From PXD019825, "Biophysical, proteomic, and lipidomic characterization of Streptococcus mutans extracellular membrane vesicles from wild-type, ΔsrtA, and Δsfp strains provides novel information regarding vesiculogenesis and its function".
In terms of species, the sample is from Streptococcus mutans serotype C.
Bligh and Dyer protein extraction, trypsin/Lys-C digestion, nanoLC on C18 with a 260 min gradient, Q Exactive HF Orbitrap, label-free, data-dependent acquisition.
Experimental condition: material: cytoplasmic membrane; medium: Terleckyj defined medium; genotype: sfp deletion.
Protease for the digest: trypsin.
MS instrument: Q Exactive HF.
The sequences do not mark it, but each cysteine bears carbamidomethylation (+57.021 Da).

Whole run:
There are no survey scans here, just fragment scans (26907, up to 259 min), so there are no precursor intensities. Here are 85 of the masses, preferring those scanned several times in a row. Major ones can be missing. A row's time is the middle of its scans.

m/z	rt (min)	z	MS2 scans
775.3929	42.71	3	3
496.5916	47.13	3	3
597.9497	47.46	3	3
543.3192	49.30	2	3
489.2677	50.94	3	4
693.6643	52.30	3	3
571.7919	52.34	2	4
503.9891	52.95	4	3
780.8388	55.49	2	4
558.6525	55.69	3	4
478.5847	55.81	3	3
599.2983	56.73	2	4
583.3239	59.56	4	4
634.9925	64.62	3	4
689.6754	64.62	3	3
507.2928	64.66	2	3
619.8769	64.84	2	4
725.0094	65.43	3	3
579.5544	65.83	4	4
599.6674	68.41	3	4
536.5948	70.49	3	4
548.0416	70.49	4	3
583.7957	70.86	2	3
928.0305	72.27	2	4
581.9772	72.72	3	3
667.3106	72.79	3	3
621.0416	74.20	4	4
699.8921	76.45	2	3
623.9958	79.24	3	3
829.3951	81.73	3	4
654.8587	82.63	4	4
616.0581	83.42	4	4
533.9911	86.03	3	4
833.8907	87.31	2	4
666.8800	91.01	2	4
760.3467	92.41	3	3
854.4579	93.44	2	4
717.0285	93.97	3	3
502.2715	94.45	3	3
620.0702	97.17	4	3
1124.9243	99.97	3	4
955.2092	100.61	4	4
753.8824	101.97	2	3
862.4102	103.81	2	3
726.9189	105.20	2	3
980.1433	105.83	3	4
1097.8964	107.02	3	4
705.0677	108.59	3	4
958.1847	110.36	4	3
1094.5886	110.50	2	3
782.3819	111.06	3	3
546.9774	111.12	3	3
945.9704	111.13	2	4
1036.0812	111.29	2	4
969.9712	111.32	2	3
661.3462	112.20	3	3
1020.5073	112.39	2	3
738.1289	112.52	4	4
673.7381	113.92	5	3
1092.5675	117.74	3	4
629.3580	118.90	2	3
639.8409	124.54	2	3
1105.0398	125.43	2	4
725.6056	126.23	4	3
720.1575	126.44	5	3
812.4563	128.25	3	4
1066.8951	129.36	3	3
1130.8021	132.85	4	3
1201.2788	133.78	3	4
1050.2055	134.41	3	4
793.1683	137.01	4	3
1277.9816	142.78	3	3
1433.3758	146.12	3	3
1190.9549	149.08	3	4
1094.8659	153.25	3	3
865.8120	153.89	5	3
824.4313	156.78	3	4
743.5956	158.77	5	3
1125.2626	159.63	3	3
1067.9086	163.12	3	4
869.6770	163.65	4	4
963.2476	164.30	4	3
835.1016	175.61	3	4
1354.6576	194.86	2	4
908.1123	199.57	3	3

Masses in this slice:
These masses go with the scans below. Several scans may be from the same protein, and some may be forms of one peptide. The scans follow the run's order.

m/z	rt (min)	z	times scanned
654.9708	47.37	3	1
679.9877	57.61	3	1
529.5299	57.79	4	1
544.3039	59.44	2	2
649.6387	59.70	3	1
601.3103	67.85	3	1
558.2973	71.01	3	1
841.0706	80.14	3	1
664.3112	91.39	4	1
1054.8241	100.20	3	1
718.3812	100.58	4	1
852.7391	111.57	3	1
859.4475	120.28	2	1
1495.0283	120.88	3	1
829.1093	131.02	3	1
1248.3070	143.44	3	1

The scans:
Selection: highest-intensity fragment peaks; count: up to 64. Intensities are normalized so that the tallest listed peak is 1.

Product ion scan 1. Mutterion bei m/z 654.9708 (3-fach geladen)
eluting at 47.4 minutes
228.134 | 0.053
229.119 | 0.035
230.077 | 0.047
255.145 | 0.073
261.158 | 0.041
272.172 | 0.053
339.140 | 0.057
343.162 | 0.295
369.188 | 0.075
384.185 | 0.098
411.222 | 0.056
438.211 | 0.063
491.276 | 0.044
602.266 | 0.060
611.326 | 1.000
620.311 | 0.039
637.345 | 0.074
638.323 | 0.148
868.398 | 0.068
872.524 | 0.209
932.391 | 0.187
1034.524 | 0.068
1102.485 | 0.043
Best match: INDIFNGSGITNDM(ox)GHNK
Conf.: fairly confident, 90%
Could also be: none found
Protein: Phosphopentomutase (deoB, Q8DTU0)
Peak assignments: b2 = 228.134, y2 = 261.158, b3 = 343.162, y4-NH3 = 438.211, y5 = 602.266, y16++ = 868.398, y8 = 932.391, y10 = 1102.485

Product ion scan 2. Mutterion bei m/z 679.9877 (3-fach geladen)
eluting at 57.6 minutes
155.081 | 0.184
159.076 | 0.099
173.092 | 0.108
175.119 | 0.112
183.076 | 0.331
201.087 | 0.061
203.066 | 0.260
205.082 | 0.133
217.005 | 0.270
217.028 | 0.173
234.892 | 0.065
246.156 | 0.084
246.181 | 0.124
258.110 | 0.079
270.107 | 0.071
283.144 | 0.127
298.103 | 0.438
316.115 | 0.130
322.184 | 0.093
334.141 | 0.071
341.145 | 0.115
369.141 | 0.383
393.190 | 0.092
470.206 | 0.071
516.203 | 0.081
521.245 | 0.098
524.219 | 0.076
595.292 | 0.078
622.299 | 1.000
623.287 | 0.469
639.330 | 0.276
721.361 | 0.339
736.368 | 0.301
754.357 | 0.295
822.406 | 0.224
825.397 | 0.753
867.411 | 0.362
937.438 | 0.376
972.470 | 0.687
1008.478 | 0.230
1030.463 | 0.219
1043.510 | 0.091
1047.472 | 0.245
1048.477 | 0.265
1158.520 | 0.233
Best match: NSQGHVIMYADTVTQSMR
Conf.: confident, 99%
Could also be: none found
Protein: UvrABC system protein B (uvrB, Q8CWX7)
Peak assignments: y1 = 175.119, y3 = 393.190, y4 = 521.245, b5 = 524.219, a6 = 595.292, y5 = 622.299, b6 = 623.287, y6 = 721.361, b7 = 736.368, y7 = 822.406, b8 = 867.411, y8 = 937.438, y9 = 1008.478, b9 = 1030.463

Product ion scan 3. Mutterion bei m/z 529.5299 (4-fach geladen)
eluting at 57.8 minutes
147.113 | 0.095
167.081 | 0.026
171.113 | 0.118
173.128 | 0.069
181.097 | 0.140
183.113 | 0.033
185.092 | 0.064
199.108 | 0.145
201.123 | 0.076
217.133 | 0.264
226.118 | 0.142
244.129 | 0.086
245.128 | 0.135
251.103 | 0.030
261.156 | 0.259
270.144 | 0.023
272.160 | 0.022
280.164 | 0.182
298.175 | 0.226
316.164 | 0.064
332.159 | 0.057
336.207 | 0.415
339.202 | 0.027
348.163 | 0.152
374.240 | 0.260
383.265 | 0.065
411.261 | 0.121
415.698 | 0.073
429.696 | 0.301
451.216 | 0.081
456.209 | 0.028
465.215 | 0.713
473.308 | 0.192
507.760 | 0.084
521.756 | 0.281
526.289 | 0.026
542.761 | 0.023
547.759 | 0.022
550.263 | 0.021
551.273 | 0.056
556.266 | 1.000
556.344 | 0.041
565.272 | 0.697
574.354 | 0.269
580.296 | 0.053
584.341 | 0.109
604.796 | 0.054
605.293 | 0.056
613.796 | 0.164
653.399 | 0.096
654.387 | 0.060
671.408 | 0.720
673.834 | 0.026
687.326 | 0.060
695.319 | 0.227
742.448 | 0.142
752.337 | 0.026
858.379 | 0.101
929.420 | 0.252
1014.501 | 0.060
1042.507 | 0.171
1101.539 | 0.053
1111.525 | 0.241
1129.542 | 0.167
Best match: TANRHDYALSPFAPTVLNK
Conf.: confident, 99%
Could also be: none found
Protein: Phosphopentomutase (deoB, Q8DTU0)
Peak assignments: y1 = 147.113, internal SP-H2O = 167.081, internal PT-CO = 171.113, internal LS-CO = 173.128, internal PT-H2O = 181.097, internal LS-H2O = 183.113, internal SP = 185.092, internal PT = 199.108, internal LS = 201.123, internal PF-CO = 217.133, y2-NH3 = 244.129, internal PF = 245.128, y2 = 261.156, internal APT = 270.144, internal ALS = 272.160, internal LSP-H2O = 280.164, internal LSP = 298.175, internal PFA = 316.164, internal SPF = 332.159, y6++ = 336.207, b6++ = 348.163, y3 = 374.240, internal PTVL = 411.261, b7++ = 429.696, b8-H2O++ = 456.209, b8++ = 465.215, y4 = 473.308, b9++ = 521.756, b10-H2O++ = 556.266, y5-H2O = 556.344, b10++ = 565.272, y5 = 574.354, b5 = 580.296, b11-H2O++ = 604.796, b11-H2O++ 13C = 605.293, b11++ = 613.796, y6-H2O = 653.399, y6-NH3 = 654.387, y6 = 671.408, b12++ = 687.326, b6 = 695.319, y7 = 742.448, b7 = 858.379, b8 = 929.420, b9 = 1042.507, a10 = 1101.539, b10-H2O = 1111.525, b10 = 1129.542

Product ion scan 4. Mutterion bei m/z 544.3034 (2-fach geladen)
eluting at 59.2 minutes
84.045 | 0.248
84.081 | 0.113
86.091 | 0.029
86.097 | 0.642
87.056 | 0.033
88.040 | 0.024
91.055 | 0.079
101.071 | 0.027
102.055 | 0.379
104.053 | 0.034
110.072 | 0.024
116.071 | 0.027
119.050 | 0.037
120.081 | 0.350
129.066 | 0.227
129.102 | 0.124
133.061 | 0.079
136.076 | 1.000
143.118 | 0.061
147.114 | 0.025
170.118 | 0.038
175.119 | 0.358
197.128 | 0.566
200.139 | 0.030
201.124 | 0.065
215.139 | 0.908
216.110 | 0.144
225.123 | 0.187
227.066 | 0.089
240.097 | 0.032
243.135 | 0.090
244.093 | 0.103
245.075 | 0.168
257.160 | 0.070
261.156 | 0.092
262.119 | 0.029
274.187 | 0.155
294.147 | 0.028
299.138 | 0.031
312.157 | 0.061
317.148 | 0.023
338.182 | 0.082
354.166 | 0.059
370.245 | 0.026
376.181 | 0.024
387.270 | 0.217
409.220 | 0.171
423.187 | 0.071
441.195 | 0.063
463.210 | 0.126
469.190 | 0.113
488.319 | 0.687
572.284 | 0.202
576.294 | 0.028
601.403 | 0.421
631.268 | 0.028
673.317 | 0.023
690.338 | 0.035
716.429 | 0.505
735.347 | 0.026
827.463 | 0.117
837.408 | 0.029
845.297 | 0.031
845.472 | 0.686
Best match: EIEDITLVR
Conf.: confident, 99%
Could also be: none found
Protein: Argininosuccinate synthase (argG, Q8CWZ0)
Peak assignments: imm. E-H2O = 84.045, imm. L/I = 86.097, imm. D = 88.040, a1 = 102.055, y1 = 175.119, a2 = 215.139, b2-H2O = 225.123, internal ED-H2O = 227.066, b2 = 243.135, internal ED = 245.075, y2-NH3 = 257.160, y2 = 274.187, b3-H2O = 354.166, y3-NH3 = 370.245, y3 = 387.270, b4-H2O = 469.190, y4 = 488.319, y5 = 601.403, y6 = 716.429, y7-H2O = 827.463, y7 = 845.472

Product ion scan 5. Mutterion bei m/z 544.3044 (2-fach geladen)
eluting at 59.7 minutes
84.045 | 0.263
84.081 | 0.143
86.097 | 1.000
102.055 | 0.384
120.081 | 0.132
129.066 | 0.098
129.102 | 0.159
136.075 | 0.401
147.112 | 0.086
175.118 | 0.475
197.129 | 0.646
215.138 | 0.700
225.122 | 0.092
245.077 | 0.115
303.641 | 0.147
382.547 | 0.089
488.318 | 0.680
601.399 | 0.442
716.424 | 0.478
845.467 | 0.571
Same precursor as scan 4. Recurring here: scan 4's y1, y4, y5, y6 and y7.
Best match: EIEDITLVR
Conf.: confident, 99%
Could also be: none found
Protein: Argininosuccinate synthase (argG, Q8CWZ0)
Peak assignments: imm. E-H2O = 84.045, imm. L/I = 86.097, a1 = 102.055, y1 = 175.118, a2 = 215.138, b2-H2O = 225.122, internal ED = 245.077, y4 = 488.318, y5 = 601.399, y6 = 716.424, y7 = 845.467

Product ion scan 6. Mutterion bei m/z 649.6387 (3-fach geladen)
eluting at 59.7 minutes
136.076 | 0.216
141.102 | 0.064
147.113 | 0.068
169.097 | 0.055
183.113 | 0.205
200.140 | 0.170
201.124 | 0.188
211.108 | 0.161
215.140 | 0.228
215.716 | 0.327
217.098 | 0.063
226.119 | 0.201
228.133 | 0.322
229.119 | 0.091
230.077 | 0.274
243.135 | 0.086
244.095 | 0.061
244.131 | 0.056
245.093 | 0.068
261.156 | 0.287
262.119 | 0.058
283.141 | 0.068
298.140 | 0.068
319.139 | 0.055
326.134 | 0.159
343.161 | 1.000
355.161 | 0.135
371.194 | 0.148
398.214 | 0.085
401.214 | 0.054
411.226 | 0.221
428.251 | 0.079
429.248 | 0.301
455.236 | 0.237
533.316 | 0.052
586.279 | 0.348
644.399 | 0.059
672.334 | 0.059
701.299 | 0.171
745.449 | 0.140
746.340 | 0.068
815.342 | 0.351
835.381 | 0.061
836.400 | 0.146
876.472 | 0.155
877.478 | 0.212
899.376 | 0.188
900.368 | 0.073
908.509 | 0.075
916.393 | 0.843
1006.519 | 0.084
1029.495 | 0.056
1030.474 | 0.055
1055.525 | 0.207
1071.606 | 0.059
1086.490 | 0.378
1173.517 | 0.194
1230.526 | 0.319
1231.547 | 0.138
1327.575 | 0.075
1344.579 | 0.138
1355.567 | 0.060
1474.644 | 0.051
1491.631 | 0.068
Compared with scan 1, the neutral mass is about 16.00 Da lighter. Recurring here: that scan's b2, b3 and y2. Moved by the same mass: that scan's y5 to 586.279, y8 to 916.393, y10 to 1086.490.
Best match: INDIFNGSGITNDMGHNK
Conf.: confident, 99%
Could also be: none found
Protein: Phosphopentomutase (deoB, Q8DTU0)
Peak assignments: y1 = 147.113, a2 = 200.140, internal DI-CO = 201.124, b2-NH3 = 211.108, internal IT = 215.140, b2 = 228.133, internal DI = 229.119, internal ND = 230.077, y2-NH3 = 244.131, y2 = 261.156, internal FN = 262.119, internal FNG = 319.139, b3-NH3 = 326.134, b3 = 343.161, y3 = 398.214, y4 = 455.236, y5 = 586.279, y6 = 701.299, y14++ = 746.340, y7 = 815.342, b16-NH3++ = 835.381, y8-NH3 = 899.376, y8 = 916.393, y9 = 1029.495, y10 = 1086.490, y11 = 1173.517, y13-NH3 = 1327.575, y13 = 1344.579, b14-H2O = 1474.644

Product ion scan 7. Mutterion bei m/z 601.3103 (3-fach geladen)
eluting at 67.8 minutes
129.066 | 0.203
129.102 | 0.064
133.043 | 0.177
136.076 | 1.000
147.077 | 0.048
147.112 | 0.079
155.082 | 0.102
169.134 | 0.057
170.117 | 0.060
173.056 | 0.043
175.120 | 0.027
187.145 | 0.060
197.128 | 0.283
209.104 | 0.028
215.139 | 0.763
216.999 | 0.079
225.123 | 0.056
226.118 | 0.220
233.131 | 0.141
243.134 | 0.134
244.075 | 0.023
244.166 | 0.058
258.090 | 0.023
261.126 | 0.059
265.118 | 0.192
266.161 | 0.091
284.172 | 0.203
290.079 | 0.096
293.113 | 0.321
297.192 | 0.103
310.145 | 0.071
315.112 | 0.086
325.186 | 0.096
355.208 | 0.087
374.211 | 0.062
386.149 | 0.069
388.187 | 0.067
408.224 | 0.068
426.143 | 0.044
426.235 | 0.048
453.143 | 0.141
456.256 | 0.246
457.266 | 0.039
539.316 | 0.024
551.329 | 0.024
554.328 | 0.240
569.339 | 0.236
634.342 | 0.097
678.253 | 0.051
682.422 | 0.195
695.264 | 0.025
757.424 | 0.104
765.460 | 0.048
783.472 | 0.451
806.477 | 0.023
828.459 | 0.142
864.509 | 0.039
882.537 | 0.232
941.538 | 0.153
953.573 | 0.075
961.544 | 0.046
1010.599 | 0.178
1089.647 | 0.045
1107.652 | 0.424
Best match: EIYECPGAVTLLTAHK
Conf.: confident, 99%
Could also be: none found
Protein: Argininosuccinate synthase (argG, Q8CWZ0)
Peak assignments: internal GA = 129.066, y1-H2O = 129.102, imm. C(cam) = 133.043, imm. Y = 136.076, y1 = 147.112, internal PG = 155.082, internal AH = 209.104, a2 = 215.139, b2-H2O = 225.123, internal PGA = 226.118, b2 = 243.134, internal CP = 258.090, internal YE-CO = 265.118, y2-H2O = 266.161, y2 = 284.172, internal EC = 290.079, internal YE = 293.113, internal CPG = 315.112, internal PGAV = 325.186, y3 = 355.208, internal CPGA = 386.149, b3-H2O = 388.187, internal PGAVT = 426.235, internal YEC = 453.143, y4 = 456.256, internal PGAVTL = 539.316, y5-H2O = 551.329, y11++ = 554.328, y5 = 569.339, y12++ = 634.342, y6 = 682.422, b5 = 695.264, y7-H2O = 765.460, y7 = 783.472, y8 = 882.537, y9 = 953.573, y10 = 1010.599, y11-H2O = 1089.647, y11 = 1107.652

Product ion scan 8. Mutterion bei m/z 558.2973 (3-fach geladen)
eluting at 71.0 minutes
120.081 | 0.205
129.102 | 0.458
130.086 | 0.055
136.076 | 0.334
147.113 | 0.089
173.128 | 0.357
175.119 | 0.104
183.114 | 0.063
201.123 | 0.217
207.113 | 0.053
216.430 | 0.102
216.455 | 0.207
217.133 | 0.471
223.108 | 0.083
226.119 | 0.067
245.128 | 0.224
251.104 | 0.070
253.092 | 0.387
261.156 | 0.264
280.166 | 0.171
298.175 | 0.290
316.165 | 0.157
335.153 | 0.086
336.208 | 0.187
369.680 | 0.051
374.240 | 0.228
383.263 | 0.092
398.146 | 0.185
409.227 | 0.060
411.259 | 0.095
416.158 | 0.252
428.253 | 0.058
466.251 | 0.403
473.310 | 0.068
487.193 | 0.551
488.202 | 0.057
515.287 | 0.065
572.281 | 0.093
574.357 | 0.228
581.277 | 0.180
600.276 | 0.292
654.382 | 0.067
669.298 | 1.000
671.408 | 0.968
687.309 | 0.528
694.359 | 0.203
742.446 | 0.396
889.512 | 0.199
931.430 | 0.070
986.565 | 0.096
Compared with scan 3, this peptide measures about 442.22 Da lighter. Shared peaks include scan 3's y1, y2, y3, y4, y5, y6, y6++ and y7. Moved by the same mass: scan 3's b6 to 253.092 (b2 here), b7 to 416.158 (b3 here), b8 to 487.193 (b4 here), b9 to 600.276 (b5 here), b10 to 687.309 (b6 here).
Best match: HDYALSPFAPTVLNK
Conf.: confident, 99%
Could also be: none found
Protein: Phosphopentomutase (deoB, Q8DTU0)
Peak assignments: imm. F = 120.081, y1-H2O = 129.102, y1-NH3 = 130.086, imm. Y = 136.076, y1 = 147.113, internal LS-CO = 173.128, internal LS-H2O = 183.114, internal LS = 201.123, internal PF-CO = 217.133, internal PF = 245.128, b2 = 253.092, y2 = 261.156, internal LSP-H2O = 280.166, internal LSP = 298.175, internal PFA = 316.165, b6-H2O++ = 335.153, y6++ = 336.208, y3 = 374.240, b3-H2O = 398.146, internal PTVL = 411.259, b3 = 416.158, internal TVLN = 428.253, y4 = 473.310, b4 = 487.193, a5 = 572.281, y5 = 574.357, b5 = 600.276, y6-NH3 = 654.382, b6-H2O = 669.298, y6 = 671.408, b6 = 687.309, y7 = 742.446, y8 = 889.512, b8 = 931.430, y9 = 986.565

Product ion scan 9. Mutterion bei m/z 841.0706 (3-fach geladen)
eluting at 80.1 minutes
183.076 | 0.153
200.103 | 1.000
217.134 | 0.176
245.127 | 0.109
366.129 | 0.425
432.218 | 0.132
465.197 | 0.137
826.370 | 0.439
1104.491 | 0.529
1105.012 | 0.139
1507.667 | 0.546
Best match: AQIPFGSIEAPAGEKEFMADQER
Conf.: tentative, 60%
Could also be: none found
Protein: a variant or close relative of Nitroreductase family protein (IGS65_006525, A0AAX1K0X5), if the peptide is right
Peak assignments: b2-NH3 = 183.076, b2 = 200.103, internal PF-CO = 217.134, internal PF = 245.127, y3 = 432.218, y20++ = 1105.012, y13 = 1507.667

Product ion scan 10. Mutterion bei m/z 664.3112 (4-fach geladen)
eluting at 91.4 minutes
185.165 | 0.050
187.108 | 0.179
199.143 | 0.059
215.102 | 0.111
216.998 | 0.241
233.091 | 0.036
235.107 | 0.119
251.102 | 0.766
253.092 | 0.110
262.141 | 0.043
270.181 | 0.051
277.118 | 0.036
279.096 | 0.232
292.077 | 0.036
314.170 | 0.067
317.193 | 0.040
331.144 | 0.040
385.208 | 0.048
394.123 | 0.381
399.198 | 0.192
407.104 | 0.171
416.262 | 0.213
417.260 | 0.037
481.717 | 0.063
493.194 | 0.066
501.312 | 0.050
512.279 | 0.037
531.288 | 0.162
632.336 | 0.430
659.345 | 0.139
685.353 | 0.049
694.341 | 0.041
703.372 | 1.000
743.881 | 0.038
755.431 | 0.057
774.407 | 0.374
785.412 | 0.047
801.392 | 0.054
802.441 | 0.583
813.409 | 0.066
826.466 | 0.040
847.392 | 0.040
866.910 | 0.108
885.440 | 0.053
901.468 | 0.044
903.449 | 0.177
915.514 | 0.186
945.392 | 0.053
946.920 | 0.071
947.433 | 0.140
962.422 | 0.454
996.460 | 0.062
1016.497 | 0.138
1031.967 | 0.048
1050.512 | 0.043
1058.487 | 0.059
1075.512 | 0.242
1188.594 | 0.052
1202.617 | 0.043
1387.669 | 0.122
Best match: DYDVVAVCMDVGEGKDLEFIHDK
Conf.: confident, 99%
Could also be: none found
Protein: Argininosuccinate synthase (argG, Q8CWZ0)
Peak assignments: a2 = 251.102, y2 = 262.141, internal VVA = 270.181, b2 = 279.096, internal DVV = 314.170, internal AVC = 331.144, internal DVVA = 385.208, b3 = 394.123, y3 = 399.198, internal CMD = 407.104, b4 = 493.194, y4 = 512.279, y5 = 659.345, y12-H2O++ = 685.353, y12++ = 694.341, y13++ = 743.881, y14++ = 801.392, y15++ = 866.910, y7 = 901.468, y16++ = 946.920, y17++ = 996.460, y8 = 1016.497, y18++ = 1031.967, y12 = 1387.669
Probable second peptide in the scan: AKIDDLVANFEASDNIVR, charge 3, m/z 664.01; its peaks: y4 = 501.312, y6 = 703.372, b7 = 755.431, y7 = 774.407, b8 = 826.466, y8 = 903.449, y9 = 1050.512

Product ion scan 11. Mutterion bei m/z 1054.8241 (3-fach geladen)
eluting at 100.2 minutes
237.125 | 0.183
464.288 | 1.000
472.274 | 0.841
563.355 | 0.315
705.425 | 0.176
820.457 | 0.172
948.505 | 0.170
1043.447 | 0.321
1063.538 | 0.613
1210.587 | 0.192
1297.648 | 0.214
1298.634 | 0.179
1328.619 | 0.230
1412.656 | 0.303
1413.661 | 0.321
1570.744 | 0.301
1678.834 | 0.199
Best match: SPHSLYDENLATYTSADSFDQDAAVGFIK
Conf.: fairly confident, 90%
Could also be: none found
Protein: Argininosuccinate synthase (argG, Q8CWZ0)
Peak assignments: y4 = 464.288, y5 = 563.355, y7 = 705.425, y8 = 820.457, y9 = 948.505, b9 = 1043.447, y10 = 1063.538, y11 = 1210.587, y12 = 1297.648, b12 = 1328.619, y13 = 1412.656, y13 13C = 1413.661, y15 = 1570.744

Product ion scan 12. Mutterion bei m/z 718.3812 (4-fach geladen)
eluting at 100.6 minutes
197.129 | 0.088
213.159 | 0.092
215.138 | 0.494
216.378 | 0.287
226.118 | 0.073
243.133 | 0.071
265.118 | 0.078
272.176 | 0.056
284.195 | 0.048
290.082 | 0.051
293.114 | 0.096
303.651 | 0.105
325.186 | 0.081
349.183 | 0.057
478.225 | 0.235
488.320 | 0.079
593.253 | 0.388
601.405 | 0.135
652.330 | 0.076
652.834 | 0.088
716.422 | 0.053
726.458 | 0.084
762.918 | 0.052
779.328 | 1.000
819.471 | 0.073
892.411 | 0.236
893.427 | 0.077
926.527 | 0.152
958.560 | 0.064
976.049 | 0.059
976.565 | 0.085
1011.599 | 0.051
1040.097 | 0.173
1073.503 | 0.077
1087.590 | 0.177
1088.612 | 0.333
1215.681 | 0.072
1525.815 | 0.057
Relative to scan 7, this peptide measures about 1068.59 Da heavier. Recurring here: scan 7's b2. Moved by the same mass, divided by the ion's charge: scan 7's y1 to 1215.681 (y10 here), y11++ to 1088.612 (y20++ here).
Best match: EIYECPGAVTLLTAHKEIEDITLVR
Conf.: confident, 99%
Could also be: none found
Protein: Argininosuccinate synthase (argG, Q8CWZ0)
Peak assignments: a2 = 215.138, internal PGA = 226.118, b2 = 243.133, internal PGAV = 325.186, y4 = 488.320, y5 = 601.405, y6 = 716.422, y13++ = 762.918, y14++ = 819.471, y16++ = 926.527, y8 = 958.560, y17++ = 976.049, y18++ = 1011.599, y19++ = 1040.097, y9 = 1087.590, y20++ = 1088.612, y10 = 1215.681
Probable second peptide in the scan: VLAEMTQQGDWIWDESSR, charge 3, m/z 717.67; its peaks: b2 = 213.159, b3 = 284.195, y3 = 349.183, y4 = 478.225, y5 = 593.253, y6 = 779.328, y7 = 892.411

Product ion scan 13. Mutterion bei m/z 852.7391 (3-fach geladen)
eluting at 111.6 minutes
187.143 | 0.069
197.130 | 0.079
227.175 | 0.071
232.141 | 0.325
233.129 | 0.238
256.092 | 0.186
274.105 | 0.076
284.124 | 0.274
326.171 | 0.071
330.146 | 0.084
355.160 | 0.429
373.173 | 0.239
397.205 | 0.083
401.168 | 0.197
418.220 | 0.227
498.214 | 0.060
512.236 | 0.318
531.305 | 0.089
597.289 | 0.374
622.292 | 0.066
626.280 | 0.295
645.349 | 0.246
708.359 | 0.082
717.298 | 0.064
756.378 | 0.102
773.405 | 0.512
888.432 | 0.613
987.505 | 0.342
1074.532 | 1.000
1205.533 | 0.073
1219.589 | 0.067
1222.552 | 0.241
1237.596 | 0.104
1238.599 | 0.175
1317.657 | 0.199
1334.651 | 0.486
Best match: EN(deam)GVPVPADLDNPYSVDQNLWGR
Conf.: fairly confident, 95%
Could also be: none found
Protein: Argininosuccinate synthase (argG, Q8CWZ0)
Peak assignments: internal VP = 197.130, y2 = 232.141, a3 = 274.105, internal PAD = 284.124, a4 = 373.173, internal PADL = 397.205, b4 = 401.168, y3 = 418.220, internal PADLD = 512.236, y4 = 531.305, b6 = 597.289, internal PADLDN = 626.280, y5 = 645.349, y6-NH3 = 756.378, y6 = 773.405, y7 = 888.432, y8 = 987.505, y9 = 1074.532, b12-NH3 = 1205.533, y10-H2O = 1219.589, b12 = 1222.552, y10 = 1237.596, y11 = 1334.651

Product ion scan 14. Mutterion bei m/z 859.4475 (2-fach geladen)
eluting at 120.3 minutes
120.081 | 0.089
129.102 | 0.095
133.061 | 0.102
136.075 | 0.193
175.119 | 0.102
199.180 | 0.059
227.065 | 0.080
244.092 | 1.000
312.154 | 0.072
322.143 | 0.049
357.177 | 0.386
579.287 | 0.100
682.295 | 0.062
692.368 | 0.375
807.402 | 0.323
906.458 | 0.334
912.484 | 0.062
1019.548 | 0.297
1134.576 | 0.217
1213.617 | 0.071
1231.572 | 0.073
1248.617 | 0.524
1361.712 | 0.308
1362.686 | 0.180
Best match: DQLLNDLVDIQFER
Conf.: fairly confident, 90%
Could also be: none found
Protein: UvrABC system protein B (uvrB, Q8CWX7)
Peak assignments: imm. F = 120.081, y1 = 175.119, b2-NH3 = 227.065, b2 = 244.092, b3 = 357.177, y4 = 579.287, y5 = 692.368, y6 = 807.402, y7 = 906.458, y8 = 1019.548, y9 = 1134.576, y10 = 1248.617, y11 = 1361.712

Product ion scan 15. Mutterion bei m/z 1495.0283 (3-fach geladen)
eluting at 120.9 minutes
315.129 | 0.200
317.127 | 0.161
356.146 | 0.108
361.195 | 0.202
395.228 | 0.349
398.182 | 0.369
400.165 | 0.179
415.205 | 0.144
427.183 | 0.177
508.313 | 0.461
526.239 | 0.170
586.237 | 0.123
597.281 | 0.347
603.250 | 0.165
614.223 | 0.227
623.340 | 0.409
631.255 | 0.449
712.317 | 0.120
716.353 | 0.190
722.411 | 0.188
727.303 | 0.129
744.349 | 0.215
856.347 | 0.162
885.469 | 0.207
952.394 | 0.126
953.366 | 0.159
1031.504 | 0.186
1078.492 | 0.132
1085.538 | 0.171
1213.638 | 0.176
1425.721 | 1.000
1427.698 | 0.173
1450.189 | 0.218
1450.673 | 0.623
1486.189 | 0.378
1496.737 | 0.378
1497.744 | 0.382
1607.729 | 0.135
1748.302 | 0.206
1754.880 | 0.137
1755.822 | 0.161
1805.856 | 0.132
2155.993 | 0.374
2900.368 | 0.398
Best match: ANECGVLENPWNQAPEEAFGITN(deam)SVEEAPDKAEYVDITFK
Conf.: doubtful, 30%
Could also be: none found
Protein: Argininosuccinate synthase (argG, Q8CWZ0), if the peptide is right
Peak assignments: b3 = 315.129, internal CGV = 317.127, internal PEE = 356.146, y3 = 395.228, internal NPW = 398.182, internal APEE = 427.183, y4 = 508.313, internal PWNQ = 526.239, a6 = 603.250, b6-NH3 = 614.223, y5 = 623.340, b6 = 631.255, y6 = 722.411, b7-NH3 = 727.303, b7 = 744.349, b8-NH3 = 856.347, y7 = 885.469, y9 = 1085.538, y10 = 1213.638, y12 = 1425.721, y26++ = 1450.673, y27++ = 1486.189, y13 = 1496.737, y13 13C = 1497.744, y15 = 1754.880, y32++ = 1805.856, y26 = 2900.368

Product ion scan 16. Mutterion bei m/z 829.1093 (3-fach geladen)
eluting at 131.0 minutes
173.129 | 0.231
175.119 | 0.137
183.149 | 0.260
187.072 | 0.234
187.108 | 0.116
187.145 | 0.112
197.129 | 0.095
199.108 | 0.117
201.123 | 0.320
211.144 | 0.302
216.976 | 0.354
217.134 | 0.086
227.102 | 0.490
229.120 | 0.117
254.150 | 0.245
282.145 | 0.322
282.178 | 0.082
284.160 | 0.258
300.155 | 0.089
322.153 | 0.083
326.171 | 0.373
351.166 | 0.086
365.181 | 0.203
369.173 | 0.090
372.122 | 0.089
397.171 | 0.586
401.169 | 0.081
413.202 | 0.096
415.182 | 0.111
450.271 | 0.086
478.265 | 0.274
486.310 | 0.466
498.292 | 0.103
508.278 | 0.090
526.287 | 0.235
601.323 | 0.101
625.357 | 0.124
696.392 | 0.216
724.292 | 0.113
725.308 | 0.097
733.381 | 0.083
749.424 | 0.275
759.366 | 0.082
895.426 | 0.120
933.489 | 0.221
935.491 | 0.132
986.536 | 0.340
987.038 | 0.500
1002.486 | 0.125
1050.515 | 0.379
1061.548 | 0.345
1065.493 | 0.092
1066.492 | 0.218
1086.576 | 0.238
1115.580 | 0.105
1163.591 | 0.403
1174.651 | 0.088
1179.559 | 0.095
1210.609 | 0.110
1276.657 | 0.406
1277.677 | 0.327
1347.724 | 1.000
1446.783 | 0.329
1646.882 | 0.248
Best match: EGIDVPEVSLVAILDADKEGFLR
Conf.: confident, 99%
Could also be: none found
Protein: UvrABC system protein B (uvrB, Q8CWX7)
Peak assignments: y1 = 175.119, b2 = 187.072, b3-H2O = 282.145, b3 = 300.155, internal VPE = 326.171, b4-H2O = 397.171, internal PEVS = 413.202, b4 = 415.182, internal PEVSL = 526.287, internal PEVSLV = 625.357, y6 = 749.424, y8 = 935.491, y18++ = 986.536, y18++ 13C = 987.038, y9 = 1050.515, y10 = 1163.591, y12 = 1347.724, y13 = 1446.783, y15 = 1646.882

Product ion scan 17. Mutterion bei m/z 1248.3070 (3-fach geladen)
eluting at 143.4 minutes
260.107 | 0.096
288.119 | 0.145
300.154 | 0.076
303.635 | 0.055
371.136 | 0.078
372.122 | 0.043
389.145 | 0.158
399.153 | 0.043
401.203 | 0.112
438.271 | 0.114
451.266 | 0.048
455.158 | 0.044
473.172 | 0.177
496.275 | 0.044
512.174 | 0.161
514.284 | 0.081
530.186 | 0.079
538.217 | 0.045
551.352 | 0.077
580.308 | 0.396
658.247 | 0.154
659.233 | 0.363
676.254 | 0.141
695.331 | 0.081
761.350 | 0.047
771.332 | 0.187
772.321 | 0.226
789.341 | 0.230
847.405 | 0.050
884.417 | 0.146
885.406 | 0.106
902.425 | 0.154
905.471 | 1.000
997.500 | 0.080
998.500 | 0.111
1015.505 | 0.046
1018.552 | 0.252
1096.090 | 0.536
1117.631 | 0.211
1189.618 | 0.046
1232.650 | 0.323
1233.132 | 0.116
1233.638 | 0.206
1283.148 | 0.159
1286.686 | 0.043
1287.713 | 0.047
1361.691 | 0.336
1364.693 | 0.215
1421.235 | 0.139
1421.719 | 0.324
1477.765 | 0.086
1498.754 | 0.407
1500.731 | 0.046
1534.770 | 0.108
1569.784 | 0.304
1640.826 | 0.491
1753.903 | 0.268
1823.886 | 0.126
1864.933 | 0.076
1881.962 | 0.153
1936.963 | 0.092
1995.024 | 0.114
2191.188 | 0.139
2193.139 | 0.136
Best match: QMETGELIIYTSADPVLQIAAHEDVIPLDELYR
Conf.: confident, 99%
Could also be: none found
Protein: Phosphopentomutase (deoB, Q8DTU0)
Peak assignments: b2 = 260.107, internal ETG = 288.119, internal GEL = 300.154, b3-H2O = 371.136, b3-NH3 = 372.122, b3 = 389.145, internal TGEL = 401.203, internal PVLQ = 438.271, y3 = 451.266, b4-NH3 = 473.172, b5-NH3 = 530.186, internal PVLQI = 551.352, y4 = 580.308, b6-H2O = 658.247, b6-NH3 = 659.233, b6 = 676.254, y5 = 695.331, a7 = 761.350, b7-H2O = 771.332, b7-NH3 = 772.321, b7 = 789.341, b8-H2O = 884.417, b8-NH3 = 885.406, b8 = 902.425, y7 = 905.471, b9-H2O = 997.500, b9 = 1015.505, y8 = 1018.552, y19++ = 1096.090, y9 = 1117.631, y10 = 1232.650, y23++ = 1283.148, y11 = 1361.691, y24++ = 1364.693, y25++ = 1421.235, y26++ = 1477.765, y12 = 1498.754, y13 = 1569.784, y14 = 1640.826, y15 = 1753.903, y16-NH3 = 1864.933, y16 = 1881.962, y17 = 1995.024, y19 = 2191.188

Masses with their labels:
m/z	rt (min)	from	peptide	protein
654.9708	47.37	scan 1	INDIFNGSGITNDM(ox)GHNK	deoB
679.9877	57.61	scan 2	NSQGHVIMYADTVTQSMR	uvrB
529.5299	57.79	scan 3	TANRHDYALSPFAPTVLNK	deoB
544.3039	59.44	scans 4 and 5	EIEDITLVR	argG
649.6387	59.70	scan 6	INDIFNGSGITNDMGHNK	deoB
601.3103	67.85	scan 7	EIYECPGAVTLLTAHK	argG
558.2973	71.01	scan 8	HDYALSPFAPTVLNK	deoB
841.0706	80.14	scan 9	AQIPFGSIEAPAGEKEFMADQER (uncertain)	a variant or close relative of Nitroreductase family protein (A0AAX1K0X5), if the peptide is right
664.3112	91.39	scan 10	DYDVVAVCMDVGEGKDLEFIHDK	argG
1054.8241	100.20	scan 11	SPHSLYDENLATYTSADSFDQDAAVGFIK	argG
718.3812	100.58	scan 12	EIYECPGAVTLLTAHKEIEDITLVR	argG
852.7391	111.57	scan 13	EN(deam)GVPVPADLDNPYSVDQNLWGR	argG
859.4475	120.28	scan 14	DQLLNDLVDIQFER	uvrB
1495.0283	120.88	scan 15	ANECGVLENPWNQAPEEAFGITN(deam)SVEEAPDKAEYVDITFK (only a guess)	argG, if the peptide is right
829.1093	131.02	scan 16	EGIDVPEVSLVAILDADKEGFLR	uvrB
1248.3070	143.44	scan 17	QMETGELIIYTSADPVLQIAAHEDVIPLDELYR	deoB

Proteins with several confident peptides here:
- Scans 1, 3, 6, 8 and 17: 4 peptides of Phosphopentomutase (deoB, Q8DTU0). These scans cover residues 152-184, 218-236 and 250-267 of its 403 residues.
- Scans 2, 14 and 16: 3 peptides of UvrABC system protein B (uvrB, Q8CWX7). These scans cover residues 175-188, 512-534 and 549-566 of its 663 residues.
- Scans 4, 5, 7, 10, 11, 12 and 13: 6 peptides of Argininosuccinate synthase (argG, Q8CWZ0). These scans cover residues 26-48, 159-181, 268-292 and 353-381 of its 396 residues. Scan 15 may belong here too.